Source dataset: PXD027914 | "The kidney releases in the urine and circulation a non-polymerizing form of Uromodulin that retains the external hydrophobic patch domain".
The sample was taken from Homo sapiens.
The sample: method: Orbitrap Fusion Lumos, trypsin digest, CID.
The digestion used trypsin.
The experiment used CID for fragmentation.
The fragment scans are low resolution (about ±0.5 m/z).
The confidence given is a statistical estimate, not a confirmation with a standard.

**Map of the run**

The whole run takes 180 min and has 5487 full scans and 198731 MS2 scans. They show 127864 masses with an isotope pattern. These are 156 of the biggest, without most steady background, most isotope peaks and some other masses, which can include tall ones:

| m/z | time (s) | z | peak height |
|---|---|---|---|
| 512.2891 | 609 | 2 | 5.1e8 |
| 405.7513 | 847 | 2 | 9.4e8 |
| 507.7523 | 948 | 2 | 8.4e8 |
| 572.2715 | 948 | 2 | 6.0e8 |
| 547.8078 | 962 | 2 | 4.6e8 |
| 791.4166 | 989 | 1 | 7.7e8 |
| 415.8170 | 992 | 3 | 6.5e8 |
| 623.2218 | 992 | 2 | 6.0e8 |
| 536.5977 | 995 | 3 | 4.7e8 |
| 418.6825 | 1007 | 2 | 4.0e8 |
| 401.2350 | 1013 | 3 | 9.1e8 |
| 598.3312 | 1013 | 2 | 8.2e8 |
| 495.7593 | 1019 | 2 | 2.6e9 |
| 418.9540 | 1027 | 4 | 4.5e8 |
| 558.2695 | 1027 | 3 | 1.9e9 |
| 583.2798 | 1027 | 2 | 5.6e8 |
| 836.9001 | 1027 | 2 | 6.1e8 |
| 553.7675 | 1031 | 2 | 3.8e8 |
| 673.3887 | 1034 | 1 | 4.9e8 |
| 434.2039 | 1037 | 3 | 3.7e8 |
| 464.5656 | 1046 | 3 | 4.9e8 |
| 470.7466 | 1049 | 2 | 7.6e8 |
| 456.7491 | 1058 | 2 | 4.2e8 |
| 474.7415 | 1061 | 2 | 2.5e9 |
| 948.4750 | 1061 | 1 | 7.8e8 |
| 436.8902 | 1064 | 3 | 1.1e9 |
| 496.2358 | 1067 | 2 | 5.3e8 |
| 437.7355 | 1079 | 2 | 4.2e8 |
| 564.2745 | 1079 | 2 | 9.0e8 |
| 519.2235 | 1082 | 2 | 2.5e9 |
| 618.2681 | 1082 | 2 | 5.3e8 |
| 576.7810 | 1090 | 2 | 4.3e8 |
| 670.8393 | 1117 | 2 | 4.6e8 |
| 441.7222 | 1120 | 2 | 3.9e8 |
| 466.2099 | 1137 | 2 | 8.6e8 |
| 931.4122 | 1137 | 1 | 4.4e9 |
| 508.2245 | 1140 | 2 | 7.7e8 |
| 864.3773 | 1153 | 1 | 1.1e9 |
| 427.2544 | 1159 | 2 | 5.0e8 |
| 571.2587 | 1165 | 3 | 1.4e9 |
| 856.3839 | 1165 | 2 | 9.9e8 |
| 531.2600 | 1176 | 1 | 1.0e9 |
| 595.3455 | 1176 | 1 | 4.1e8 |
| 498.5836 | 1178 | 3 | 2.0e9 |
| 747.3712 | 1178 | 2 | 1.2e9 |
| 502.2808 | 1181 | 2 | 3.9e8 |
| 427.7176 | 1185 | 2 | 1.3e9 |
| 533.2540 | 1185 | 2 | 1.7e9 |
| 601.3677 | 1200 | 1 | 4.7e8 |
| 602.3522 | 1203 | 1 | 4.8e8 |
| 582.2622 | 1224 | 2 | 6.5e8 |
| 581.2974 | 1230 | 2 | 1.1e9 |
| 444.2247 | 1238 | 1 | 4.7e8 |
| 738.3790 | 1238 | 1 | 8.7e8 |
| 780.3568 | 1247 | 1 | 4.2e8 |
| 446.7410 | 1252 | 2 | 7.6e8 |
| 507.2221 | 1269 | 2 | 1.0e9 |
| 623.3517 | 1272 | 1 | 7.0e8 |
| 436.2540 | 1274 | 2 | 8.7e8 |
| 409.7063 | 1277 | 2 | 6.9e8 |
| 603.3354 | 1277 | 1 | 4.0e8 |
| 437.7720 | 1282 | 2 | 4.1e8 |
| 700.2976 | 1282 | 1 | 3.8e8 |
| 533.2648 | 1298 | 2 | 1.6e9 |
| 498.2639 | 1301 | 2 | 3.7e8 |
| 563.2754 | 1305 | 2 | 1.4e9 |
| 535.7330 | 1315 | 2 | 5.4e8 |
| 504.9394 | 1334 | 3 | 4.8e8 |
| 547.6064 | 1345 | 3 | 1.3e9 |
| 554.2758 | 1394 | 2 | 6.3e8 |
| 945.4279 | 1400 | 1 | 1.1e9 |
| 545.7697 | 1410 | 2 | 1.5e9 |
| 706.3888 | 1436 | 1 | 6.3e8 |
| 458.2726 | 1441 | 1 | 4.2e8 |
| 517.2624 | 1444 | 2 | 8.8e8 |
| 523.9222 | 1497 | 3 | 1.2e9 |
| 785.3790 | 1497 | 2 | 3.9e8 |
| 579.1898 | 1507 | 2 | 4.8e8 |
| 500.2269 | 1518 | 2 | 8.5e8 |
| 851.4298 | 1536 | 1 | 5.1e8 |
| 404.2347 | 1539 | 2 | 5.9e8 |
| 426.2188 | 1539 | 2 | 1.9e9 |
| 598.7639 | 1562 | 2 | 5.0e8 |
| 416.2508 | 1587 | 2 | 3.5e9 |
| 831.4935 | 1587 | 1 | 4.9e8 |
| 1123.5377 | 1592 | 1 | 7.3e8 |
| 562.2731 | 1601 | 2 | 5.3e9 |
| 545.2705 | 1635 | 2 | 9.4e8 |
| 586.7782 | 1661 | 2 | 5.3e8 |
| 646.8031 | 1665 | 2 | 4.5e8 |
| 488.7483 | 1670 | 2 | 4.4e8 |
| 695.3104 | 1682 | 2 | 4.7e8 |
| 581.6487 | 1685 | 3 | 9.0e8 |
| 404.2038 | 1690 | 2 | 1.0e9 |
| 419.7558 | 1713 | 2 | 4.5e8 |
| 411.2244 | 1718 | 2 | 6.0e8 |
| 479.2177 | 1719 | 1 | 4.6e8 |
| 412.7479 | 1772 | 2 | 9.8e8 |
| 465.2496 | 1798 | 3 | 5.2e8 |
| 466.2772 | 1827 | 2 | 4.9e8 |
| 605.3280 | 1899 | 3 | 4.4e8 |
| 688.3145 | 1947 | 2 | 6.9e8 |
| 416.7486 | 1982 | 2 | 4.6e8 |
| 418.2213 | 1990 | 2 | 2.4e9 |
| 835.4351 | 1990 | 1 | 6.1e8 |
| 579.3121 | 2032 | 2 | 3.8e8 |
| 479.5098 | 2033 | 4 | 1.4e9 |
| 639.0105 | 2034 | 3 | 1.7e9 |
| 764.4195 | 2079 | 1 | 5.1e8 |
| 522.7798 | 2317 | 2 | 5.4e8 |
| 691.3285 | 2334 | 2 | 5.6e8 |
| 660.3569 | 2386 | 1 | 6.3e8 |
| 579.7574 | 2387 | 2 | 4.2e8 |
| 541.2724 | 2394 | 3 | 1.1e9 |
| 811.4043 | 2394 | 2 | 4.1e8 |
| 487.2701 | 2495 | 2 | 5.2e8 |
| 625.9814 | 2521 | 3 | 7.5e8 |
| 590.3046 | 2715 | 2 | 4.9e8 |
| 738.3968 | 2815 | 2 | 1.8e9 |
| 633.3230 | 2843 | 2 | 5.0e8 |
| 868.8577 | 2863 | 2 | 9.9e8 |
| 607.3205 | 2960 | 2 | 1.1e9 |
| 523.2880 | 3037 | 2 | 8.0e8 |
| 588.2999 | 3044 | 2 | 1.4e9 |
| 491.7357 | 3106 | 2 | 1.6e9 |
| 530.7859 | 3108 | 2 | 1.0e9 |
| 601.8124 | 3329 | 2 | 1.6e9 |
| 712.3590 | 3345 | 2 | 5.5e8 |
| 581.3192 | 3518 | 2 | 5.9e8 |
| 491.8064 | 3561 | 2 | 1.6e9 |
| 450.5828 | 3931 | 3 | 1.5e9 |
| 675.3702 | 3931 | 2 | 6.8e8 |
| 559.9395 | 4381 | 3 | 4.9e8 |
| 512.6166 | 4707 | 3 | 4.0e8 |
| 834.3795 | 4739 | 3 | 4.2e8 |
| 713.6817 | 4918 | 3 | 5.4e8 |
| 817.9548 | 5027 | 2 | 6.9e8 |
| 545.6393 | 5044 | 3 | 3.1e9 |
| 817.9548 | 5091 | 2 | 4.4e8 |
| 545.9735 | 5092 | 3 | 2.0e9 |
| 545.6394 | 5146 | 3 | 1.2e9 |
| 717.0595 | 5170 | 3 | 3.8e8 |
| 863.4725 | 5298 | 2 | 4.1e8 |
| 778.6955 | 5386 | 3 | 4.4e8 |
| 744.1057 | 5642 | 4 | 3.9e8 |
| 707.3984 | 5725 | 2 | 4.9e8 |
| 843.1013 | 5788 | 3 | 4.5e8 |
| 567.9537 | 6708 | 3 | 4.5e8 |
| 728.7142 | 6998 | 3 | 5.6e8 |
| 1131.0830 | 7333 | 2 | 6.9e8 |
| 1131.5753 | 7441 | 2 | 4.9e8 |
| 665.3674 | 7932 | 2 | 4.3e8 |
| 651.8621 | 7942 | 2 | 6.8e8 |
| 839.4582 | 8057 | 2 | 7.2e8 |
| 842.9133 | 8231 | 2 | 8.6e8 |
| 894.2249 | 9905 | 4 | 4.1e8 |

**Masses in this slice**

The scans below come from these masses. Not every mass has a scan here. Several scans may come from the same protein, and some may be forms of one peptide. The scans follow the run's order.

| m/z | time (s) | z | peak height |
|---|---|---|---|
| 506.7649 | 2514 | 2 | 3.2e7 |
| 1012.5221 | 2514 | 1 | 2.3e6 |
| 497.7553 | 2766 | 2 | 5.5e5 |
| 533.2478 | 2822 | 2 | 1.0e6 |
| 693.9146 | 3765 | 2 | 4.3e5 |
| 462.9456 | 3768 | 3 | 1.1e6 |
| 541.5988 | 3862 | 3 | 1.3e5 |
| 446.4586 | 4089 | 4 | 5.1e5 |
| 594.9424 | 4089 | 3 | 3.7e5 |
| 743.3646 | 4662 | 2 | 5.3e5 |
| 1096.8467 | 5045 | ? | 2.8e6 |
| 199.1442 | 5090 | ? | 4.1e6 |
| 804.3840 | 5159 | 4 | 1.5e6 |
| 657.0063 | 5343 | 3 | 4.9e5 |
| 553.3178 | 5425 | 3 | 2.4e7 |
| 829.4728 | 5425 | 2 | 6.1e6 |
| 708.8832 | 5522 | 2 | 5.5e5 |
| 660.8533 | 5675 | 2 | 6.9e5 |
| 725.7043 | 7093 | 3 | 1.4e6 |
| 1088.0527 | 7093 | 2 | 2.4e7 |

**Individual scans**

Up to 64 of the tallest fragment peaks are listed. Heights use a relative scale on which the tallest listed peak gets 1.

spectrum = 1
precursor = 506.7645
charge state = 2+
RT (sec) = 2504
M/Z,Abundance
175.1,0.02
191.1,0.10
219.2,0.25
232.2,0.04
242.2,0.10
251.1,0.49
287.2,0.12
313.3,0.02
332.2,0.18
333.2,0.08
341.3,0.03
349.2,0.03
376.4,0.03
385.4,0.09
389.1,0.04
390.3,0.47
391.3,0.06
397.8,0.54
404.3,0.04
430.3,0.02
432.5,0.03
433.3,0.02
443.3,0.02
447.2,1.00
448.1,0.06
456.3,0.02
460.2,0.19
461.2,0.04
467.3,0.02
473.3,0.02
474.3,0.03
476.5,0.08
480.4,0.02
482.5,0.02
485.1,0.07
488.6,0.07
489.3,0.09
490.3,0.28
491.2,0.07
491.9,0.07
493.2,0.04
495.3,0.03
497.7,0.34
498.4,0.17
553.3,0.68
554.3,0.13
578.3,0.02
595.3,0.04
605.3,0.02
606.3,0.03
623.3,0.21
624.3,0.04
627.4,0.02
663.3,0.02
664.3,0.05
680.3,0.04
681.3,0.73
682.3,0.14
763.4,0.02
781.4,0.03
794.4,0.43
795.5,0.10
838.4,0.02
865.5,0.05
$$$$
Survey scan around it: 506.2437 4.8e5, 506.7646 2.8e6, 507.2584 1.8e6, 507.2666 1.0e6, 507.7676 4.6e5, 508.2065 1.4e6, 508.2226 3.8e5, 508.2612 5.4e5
Peptide candidates:
- FAIQYGTGR (prob. 99%)
Source protein: Napsin-A (NAPSA, O96009)
Assignments:
175.1 y1
191.1 a2
219.2 b2
232.2 y2
332.2 b3
333.2 y3
341.3 y6++
390.3 y4
391.3 y4 M+1
397.8 y7++
443.3 b4-NH3
460.2 b4
461.2 b4 M+1
497.7 precursor-H2O++
553.3 y5
554.3 y5 M+1
605.3 b5-H2O
606.3 b5-NH3
623.3 b5
624.3 b5 M+1
664.3 y6-NH3
680.3 b6
681.3 y6
682.3 y6 M+1
763.4 b7-H2O
781.4 b7
794.4 y7
795.5 y7 M+1
838.4 b8
865.5 y8

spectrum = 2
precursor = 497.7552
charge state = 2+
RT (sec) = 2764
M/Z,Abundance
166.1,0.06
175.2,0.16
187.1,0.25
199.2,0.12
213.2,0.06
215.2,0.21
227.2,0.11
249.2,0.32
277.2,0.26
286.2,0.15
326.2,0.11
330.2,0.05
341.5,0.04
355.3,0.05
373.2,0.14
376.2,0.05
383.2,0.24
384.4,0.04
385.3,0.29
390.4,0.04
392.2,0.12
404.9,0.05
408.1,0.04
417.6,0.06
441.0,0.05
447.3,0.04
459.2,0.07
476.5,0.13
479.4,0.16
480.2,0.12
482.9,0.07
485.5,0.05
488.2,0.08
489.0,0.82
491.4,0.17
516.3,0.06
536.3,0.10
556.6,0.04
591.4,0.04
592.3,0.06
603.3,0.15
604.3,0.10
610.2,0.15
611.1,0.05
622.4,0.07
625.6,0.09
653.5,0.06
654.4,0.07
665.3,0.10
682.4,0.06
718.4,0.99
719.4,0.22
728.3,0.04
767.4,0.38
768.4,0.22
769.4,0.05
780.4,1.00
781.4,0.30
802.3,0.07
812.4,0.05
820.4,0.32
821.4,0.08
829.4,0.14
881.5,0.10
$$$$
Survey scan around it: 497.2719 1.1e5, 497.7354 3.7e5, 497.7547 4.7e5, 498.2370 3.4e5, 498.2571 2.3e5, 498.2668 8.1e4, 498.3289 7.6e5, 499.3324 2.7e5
Peptide candidates:
- IYDSMPLR (prob. 99%)
Source protein: Exostosin-like 2 (EXTL2, Q9UBQ6)
Assignments:
175.2 y1
249.2 a2
277.2 b2
385.3 y3
392.2 b3
489.0 precursor-H2O++
516.3 y4
592.3 b5-H2O
603.3 y5
610.2 b5
611.1 b5 M+1
718.4 y6
719.4 y6 M+1
802.3 b7-H2O
820.4 b7
821.4 b7 M+1
881.5 y7

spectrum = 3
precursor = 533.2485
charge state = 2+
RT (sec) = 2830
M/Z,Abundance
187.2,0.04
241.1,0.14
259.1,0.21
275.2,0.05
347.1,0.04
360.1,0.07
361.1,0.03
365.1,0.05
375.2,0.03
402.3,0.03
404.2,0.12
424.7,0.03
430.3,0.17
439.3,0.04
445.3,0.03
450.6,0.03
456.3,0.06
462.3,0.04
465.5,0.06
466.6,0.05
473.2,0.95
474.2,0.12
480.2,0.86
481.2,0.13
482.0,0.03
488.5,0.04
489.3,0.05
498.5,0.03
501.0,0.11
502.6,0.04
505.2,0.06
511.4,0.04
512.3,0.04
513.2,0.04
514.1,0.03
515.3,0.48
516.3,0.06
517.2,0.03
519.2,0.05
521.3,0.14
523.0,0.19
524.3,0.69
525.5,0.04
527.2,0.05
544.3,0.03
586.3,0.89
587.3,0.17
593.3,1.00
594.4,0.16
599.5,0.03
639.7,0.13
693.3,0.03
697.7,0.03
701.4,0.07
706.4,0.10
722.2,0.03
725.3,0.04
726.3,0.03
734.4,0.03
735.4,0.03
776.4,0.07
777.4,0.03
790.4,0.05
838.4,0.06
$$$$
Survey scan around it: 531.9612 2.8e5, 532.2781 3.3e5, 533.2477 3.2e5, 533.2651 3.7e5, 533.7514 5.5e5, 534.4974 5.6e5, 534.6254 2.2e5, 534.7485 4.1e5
Peptide candidates:
- GC[+57.0215]AAILDTGTS (prob. 99%)
Source protein: Napsin-A (NAPSA, O96009)
Assignments:
347.1 y4-H2O
360.1 b4
365.1 y4
445.3 a5
462.3 y5-H2O
473.2 b5
474.2 b5 M+1
480.2 y5
481.2 y5 M+1
524.3 precursor-H2O++
586.3 b6
587.3 b6 M+1
593.3 y6
594.4 y6 M+1
701.4 b7
706.4 y7

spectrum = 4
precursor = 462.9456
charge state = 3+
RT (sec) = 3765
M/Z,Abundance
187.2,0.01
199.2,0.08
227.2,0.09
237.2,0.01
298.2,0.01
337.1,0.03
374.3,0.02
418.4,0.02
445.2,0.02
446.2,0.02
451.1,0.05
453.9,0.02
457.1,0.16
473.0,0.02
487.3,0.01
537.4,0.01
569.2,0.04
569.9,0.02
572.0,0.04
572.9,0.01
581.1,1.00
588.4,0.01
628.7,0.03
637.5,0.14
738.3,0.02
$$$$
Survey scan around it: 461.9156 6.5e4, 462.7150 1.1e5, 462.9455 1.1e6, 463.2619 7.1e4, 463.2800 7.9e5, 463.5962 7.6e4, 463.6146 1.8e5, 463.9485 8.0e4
Peptide candidates:
- ILSEDKLTIGGIK (prob. 99%)
Source protein: Napsin-A (NAPSA, O96009)
Assignments:
199.2 a2
227.2 b2
451.1 b8++
457.1 precursor-H2O+++
473.0 y9++
572.0 y11-H2O++
581.1 y11++
588.4 y6
637.5 y12++

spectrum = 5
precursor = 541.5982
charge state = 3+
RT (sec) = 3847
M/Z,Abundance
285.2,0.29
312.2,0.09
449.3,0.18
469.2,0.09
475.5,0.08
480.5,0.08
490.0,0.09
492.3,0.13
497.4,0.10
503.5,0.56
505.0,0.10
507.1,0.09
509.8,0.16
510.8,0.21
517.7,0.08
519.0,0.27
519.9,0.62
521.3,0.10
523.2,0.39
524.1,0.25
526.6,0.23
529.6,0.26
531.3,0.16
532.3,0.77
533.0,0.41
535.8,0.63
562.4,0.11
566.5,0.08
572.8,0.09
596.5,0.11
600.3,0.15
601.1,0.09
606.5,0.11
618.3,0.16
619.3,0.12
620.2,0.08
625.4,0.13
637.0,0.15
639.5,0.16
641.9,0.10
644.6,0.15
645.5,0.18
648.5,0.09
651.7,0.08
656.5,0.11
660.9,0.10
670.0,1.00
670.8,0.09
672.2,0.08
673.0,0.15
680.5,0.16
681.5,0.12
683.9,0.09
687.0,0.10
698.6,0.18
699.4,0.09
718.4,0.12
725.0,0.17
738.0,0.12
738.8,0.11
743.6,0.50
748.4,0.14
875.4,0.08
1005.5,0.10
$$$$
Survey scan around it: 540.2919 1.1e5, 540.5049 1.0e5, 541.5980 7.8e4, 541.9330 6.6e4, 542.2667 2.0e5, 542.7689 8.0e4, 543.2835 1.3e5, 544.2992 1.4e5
Peptide candidates:
- HFFSVPC[+57.0215]WLHHR (prob. 99%)
Source protein: Napsin-A (NAPSA, O96009)
Assignments:
285.2 b2
312.2 y2
449.3 y3
503.5 y7++
531.3 b8++
535.8 precursor-H2O+++
562.4 y4
596.5 y9++
600.3 b5-H2O
618.3 b5
656.5 b10++
670.0 y10++
725.0 b11++
743.6 y11++
748.4 y5
875.4 b7
1005.5 y7

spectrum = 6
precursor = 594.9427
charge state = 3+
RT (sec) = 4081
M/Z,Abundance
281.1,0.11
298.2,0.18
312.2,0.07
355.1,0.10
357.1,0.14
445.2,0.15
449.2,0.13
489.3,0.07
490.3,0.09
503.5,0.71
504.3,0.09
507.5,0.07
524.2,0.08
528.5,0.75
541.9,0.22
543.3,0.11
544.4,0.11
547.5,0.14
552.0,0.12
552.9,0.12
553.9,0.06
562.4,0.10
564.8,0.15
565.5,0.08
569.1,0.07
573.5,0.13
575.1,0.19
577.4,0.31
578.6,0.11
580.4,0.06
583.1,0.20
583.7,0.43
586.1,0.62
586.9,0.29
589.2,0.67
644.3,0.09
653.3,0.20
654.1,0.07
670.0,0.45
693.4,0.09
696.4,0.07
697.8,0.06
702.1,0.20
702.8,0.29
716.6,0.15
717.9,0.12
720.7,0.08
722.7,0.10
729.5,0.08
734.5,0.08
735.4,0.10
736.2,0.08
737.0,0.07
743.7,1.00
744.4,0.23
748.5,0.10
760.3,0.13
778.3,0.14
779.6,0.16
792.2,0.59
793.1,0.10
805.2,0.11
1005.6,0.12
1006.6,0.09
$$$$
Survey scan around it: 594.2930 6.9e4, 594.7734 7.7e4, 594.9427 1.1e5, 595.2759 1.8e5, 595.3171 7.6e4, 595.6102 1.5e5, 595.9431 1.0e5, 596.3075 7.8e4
Against scan 5, the neutral mass is about 160.03 Da heavier. The peaks in common include that scan's y2, y3, y4, y5, y7, y7++, y10++ and y11++. Shifted by that mass, divided by the ion's charge: scan 5's b2 to 445.2 (b3 here), b5 to 778.3 (b6 here), b11++ to 805.2 (b12++ here).
Peptide candidates:
- C[+57.0215]HFFSVPC[+57.0215]WLHHR (prob. 99%)
Source protein: Napsin-A (NAPSA, O96009)
Assignments:
298.2 b2
312.2 y2
445.2 b3
449.2 y3
503.5 y7++
541.9 y12+++
552.9 y8++
562.4 y4
589.2 precursor-H2O+++
670.0 y10++
743.7 y11++
748.5 y5
778.3 b6
805.2 b12++
1005.6 y7
1006.6 y7 M+1

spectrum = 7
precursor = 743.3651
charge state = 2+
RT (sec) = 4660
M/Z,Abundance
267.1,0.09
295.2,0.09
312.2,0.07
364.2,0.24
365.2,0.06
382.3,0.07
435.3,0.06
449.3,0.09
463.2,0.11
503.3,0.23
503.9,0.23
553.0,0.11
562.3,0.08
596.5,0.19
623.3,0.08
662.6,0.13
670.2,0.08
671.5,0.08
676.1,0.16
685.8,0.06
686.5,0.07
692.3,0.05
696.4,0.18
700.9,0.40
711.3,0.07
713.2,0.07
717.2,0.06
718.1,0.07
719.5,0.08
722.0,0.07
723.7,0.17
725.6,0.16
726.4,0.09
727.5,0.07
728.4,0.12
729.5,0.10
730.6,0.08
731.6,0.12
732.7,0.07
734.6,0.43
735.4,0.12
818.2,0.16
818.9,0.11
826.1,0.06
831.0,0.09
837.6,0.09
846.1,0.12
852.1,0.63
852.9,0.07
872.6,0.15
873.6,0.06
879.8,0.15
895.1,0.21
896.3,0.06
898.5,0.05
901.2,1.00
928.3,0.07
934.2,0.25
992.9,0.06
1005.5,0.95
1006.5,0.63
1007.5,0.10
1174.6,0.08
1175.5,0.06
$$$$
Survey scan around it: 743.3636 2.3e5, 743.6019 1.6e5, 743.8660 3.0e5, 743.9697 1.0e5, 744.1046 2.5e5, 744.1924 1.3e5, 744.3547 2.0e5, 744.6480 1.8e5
Against scan 5, the neutral mass is about 137.06 Da lighter. Recurring here: scan 5's y2, y3, y4, y7, y7++, y9++ and y10++.
Peptide candidates:
- FFSVPC[+57.0215]WLHHR (prob. 99%)
Source protein: Napsin-A (NAPSA, O96009)
Assignments:
267.1 a2
295.2 b2
312.2 y2
364.2 b3-H2O
365.2 b3-H2O M+1
382.3 b3
449.3 y3
463.2 b4-H2O
503.3 y7++
553.0 y8++
562.3 y4
596.5 y9++
670.2 y10++
734.6 precursor-H2O++
1005.5 y7
1006.5 y7 M+1

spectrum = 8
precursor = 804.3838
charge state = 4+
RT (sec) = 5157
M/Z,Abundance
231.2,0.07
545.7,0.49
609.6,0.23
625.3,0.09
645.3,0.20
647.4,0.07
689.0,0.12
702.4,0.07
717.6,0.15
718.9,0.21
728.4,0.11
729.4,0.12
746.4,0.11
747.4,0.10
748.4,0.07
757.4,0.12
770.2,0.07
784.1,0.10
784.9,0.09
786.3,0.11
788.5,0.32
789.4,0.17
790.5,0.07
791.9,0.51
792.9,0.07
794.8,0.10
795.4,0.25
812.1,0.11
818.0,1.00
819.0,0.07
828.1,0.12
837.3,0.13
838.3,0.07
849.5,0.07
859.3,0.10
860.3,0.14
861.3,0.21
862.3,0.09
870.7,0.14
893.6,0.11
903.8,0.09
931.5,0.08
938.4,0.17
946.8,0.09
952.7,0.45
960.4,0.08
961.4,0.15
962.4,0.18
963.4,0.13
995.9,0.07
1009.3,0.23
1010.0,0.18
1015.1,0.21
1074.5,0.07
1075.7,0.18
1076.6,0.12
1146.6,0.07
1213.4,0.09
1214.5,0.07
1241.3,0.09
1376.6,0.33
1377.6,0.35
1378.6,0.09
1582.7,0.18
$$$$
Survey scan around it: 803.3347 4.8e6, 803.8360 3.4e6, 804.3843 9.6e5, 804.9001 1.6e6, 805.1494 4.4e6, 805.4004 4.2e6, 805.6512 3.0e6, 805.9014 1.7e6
Peptide candidates:
- TSGIFVKPVNMDNLEKETNSGYSGM[+15.9949]WHR selected as M+1 (prob. 80%)
- anything else (prob. 20%)
Source protein: Exostosin-like 2 (EXTL2, Q9UBQ6), if the peptide is right
Assignments:
645.3 y4
702.4 y5
795.4 y20+++
828.1 y21+++
849.5 y14++
870.7 y22+++
903.8 y23+++
1009.3 y8 or y26+++
1146.6 a11
1213.4 b22++
1241.3 y21++

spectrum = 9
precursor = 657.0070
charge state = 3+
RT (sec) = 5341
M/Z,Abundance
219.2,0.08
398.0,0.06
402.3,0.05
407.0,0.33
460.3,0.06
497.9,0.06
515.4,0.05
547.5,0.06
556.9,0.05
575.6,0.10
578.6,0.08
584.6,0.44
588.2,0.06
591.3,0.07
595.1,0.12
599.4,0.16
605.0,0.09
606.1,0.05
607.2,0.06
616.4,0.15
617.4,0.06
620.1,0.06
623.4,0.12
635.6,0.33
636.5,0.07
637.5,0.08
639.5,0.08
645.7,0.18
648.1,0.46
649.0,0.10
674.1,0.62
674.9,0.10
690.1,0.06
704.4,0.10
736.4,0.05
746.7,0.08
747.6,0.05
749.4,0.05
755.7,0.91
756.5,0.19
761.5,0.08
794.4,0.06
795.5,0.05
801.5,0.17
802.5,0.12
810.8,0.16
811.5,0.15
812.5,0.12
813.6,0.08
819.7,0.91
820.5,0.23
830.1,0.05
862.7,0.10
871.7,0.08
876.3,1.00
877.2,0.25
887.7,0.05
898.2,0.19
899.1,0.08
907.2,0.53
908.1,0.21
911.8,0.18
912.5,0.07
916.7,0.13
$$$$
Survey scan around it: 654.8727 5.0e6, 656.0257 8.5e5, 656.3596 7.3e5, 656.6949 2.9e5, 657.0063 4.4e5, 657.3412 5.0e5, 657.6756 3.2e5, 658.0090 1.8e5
Relative to scan 1, the neutral mass is about 956.48 Da heavier. Recurring here: that scan's b2 and b5. Shifted by that mass, divided by the ion's charge: that scan's y6++ to 819.7 (y15++ here).
Peptide candidates:
- FAIQYGTGRVDGILSEDK (prob. 99%)
Source protein: Napsin-A (NAPSA, O96009)
Assignments:
219.2 b2
547.5 b10++
584.6 y16+++
591.3 y5
595.1 y11++
605.0 b11++
623.4 b5
645.7 y12++
674.1 y13++
690.1 b13++
704.4 y6
755.7 y14++
761.5 y7
819.7 y15++
876.3 y8 or y16++
911.8 y17++ or b17++

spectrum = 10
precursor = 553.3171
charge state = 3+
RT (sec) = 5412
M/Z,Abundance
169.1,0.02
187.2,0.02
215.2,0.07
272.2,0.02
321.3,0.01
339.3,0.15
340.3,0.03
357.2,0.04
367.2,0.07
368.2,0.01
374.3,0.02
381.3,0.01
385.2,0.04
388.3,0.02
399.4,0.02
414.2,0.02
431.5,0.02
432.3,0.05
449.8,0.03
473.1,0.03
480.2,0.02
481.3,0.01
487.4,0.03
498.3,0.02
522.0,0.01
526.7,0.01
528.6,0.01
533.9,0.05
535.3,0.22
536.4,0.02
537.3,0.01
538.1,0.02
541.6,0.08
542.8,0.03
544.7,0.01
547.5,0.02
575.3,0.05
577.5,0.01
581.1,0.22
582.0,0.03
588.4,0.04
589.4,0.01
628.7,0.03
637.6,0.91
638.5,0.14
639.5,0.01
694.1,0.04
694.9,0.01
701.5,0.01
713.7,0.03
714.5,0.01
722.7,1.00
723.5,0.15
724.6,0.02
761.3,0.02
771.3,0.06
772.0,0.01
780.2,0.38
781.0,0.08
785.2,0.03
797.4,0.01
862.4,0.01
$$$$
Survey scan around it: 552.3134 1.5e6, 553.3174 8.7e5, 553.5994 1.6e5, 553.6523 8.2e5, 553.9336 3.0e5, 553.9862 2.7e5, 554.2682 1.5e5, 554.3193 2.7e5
Against scan 4, this peptide measures about 271.11 Da heavier. The peaks in common include that scan's y6, y9++, y11++ and y12++.
Peptide candidates:
- VDGILSEDKLTIGGIK (prob. 99%)
Source protein: Napsin-A (NAPSA, O96009)
Assignments:
215.2 b2
272.2 b3
367.2 b4-H2O
368.2 b4-H2O M+1
374.3 y4
385.2 b4
473.1 y9++
480.2 b5-H2O
487.4 y5
581.1 y11++
588.4 y6
589.4 y6 M+1
637.6 y12++
694.1 y13++
722.7 y14++
780.2 y15++

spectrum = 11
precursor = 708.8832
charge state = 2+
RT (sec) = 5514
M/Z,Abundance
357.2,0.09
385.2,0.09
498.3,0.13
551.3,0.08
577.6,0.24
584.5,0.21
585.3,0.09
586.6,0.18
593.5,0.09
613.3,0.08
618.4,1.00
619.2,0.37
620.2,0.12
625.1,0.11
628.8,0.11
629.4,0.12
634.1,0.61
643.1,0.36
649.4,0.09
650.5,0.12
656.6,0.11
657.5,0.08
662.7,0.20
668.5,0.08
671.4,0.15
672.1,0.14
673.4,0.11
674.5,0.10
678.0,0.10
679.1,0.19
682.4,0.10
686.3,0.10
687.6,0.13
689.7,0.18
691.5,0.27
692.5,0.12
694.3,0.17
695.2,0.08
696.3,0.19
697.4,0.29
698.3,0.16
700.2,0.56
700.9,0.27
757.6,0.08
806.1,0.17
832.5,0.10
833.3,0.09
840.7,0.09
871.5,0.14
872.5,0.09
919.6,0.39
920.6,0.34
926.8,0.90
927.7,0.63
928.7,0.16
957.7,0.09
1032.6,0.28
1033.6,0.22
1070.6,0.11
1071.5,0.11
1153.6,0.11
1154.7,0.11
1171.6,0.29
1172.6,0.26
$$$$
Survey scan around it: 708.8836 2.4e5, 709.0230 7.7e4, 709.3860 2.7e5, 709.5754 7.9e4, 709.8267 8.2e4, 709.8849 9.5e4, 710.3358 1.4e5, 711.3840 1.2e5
Peptide candidates:
- VDGILSEDKLTIGG (prob. 99%)
Source protein: Napsin-A (NAPSA, O96009)
Assignments:
357.2 a4
385.2 b4
498.3 b5
643.1 b12++
696.3 b7-H2O
700.2 precursor-H2O++
832.5 y8
919.6 y9
957.7 b9
1032.6 y10
1033.6 y10 M+1
1070.6 b10
1153.6 b11-H2O
1171.6 b11
1172.6 b11 M+1

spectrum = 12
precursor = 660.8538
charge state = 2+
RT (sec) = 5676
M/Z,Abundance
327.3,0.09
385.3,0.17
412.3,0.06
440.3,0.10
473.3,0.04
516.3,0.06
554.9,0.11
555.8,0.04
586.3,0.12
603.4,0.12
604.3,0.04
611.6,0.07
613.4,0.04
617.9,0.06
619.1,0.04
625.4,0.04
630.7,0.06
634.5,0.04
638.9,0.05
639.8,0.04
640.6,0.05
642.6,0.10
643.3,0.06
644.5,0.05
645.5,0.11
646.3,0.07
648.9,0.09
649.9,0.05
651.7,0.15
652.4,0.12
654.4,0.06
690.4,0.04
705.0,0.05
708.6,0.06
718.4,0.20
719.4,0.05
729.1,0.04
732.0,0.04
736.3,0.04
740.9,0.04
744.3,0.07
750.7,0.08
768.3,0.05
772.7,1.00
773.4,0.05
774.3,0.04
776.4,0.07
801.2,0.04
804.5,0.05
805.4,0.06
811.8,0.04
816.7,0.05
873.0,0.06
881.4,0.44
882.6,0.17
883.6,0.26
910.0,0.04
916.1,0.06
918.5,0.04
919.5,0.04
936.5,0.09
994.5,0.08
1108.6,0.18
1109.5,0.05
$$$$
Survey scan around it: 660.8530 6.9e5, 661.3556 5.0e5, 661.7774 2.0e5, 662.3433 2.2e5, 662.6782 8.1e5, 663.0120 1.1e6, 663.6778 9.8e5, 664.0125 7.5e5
Relative to scan 2, the neutral mass is about 326.20 Da heavier. The peaks in common include scan 2's y3, y4 and y7. Moved by the same mass: that scan's b5 to 936.5 (b8 here).
Peptide candidates:
- LVNIYDSMPLR (prob. 99%)
Source protein: Exostosin-like 2 (EXTL2, Q9UBQ6)
Assignments:
327.3 b3
385.3 y3
412.3 a4
440.3 b4
516.3 y4
554.9 y9++
586.3 b5-NH3 or y5-NH3
603.4 y5 or b5
651.7 precursor-H2O++
690.4 a6
718.4 y6 or b6
805.4 b7
881.4 y7
882.6 y7 M+1
918.5 b8-H2O
919.5 b8-NH3
936.5 b8
994.5 y8
1108.6 y9
1109.5 y9 M+1

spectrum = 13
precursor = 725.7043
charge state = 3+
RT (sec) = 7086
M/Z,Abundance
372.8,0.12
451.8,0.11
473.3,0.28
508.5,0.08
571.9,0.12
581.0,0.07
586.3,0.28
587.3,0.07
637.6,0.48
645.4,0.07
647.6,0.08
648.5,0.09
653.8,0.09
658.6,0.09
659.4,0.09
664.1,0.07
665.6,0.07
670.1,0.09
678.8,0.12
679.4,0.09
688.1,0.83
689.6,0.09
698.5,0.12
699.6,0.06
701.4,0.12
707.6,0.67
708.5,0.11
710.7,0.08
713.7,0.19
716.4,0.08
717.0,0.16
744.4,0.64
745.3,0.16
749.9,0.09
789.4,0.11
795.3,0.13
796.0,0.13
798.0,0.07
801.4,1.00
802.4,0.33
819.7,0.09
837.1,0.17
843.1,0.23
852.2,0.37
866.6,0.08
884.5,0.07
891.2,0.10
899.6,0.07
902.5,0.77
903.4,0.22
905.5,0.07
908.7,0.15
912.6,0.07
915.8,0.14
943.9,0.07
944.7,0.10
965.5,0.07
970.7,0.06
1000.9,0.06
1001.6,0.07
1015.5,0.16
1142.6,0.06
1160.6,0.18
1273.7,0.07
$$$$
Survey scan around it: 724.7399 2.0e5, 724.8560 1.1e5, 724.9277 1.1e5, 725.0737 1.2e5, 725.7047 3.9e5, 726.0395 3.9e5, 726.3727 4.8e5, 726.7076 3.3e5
Relative to scan 3, this peptide measures about 1109.61 Da heavier. Shared peaks include scan 3's b5, b6 and b7.
Peptide candidates:
- GC[+57.0215]AAILDTGTSLITGPTEEIR (prob. 99%)
Source protein: Napsin-A (NAPSA, O96009)
Assignments:
372.8 y6++
451.8 y8++
473.3 b5
508.5 y9++
571.9 b12-H2O++
581.0 b12++
586.3 b6
587.3 b6 M+1
637.6 b13++
688.1 b14++
701.4 b7
707.6 b15-H2O++
716.4 b15++
744.4 y6
745.3 y6 M+1
795.3 y15++
801.4 y7
843.1 y16-H2O++
852.2 y16++
884.5 y8-H2O
899.6 y17-H2O++
902.5 y8
903.4 y8 M+1
908.7 y17++
944.7 b19++
1000.9 b20++
1015.5 y9
1142.6 b12-H2O
1160.6 b12
1273.7 b13

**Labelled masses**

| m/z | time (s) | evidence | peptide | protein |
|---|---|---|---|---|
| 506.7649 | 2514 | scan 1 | FAIQYGTGR | NAPSA |
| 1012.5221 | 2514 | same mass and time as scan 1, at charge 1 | FAIQYGTGR | NAPSA |
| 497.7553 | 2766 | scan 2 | IYDSMPLR | EXTL2 |
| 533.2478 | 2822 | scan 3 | GC[+57.0215]AAILDTGTS | NAPSA |
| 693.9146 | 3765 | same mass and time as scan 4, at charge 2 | ILSEDKLTIGGIK | NAPSA |
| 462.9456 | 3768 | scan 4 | ILSEDKLTIGGIK | NAPSA |
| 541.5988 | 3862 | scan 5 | HFFSVPC[+57.0215]WLHHR | NAPSA |
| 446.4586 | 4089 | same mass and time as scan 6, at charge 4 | C[+57.0215]HFFSVPC[+57.0215]WLHHR | NAPSA |
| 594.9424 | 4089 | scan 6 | C[+57.0215]HFFSVPC[+57.0215]WLHHR | NAPSA |
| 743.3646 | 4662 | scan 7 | FFSVPC[+57.0215]WLHHR | NAPSA |
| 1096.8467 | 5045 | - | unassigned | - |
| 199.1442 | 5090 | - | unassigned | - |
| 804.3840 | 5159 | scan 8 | TSGIFVKPVNMDNLEKETNSGYSGM[+15.9949]WHR selected as M+1 (uncertain) | EXTL2, if the peptide is right |
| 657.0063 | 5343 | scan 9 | FAIQYGTGRVDGILSEDK | NAPSA |
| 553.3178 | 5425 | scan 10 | VDGILSEDKLTIGGIK | NAPSA |
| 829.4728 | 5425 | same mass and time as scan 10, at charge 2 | VDGILSEDKLTIGGIK | NAPSA |
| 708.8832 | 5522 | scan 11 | VDGILSEDKLTIGG | NAPSA |
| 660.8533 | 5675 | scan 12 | LVNIYDSMPLR | EXTL2 |
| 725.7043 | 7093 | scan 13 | GC[+57.0215]AAILDTGTSLITGPTEEIR | NAPSA |
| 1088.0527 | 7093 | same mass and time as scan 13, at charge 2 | GC[+57.0215]AAILDTGTSLITGPTEEIR | NAPSA |

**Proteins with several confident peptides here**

- Scans 1, 3, 4, 5, 6, 7, 9, 10, 11 and 13: 10 peptides of Napsin-A (NAPSA, O96009). These scans cover residues 109-121, 137-161 and 277-297 of its 420 residues.
- Scans 2 and 12: 2 peptides of Exostosin-like 2 (EXTL2, Q9UBQ6). These scans cover residues 300-310 of its 330 residues. Scan 8 may belong here too.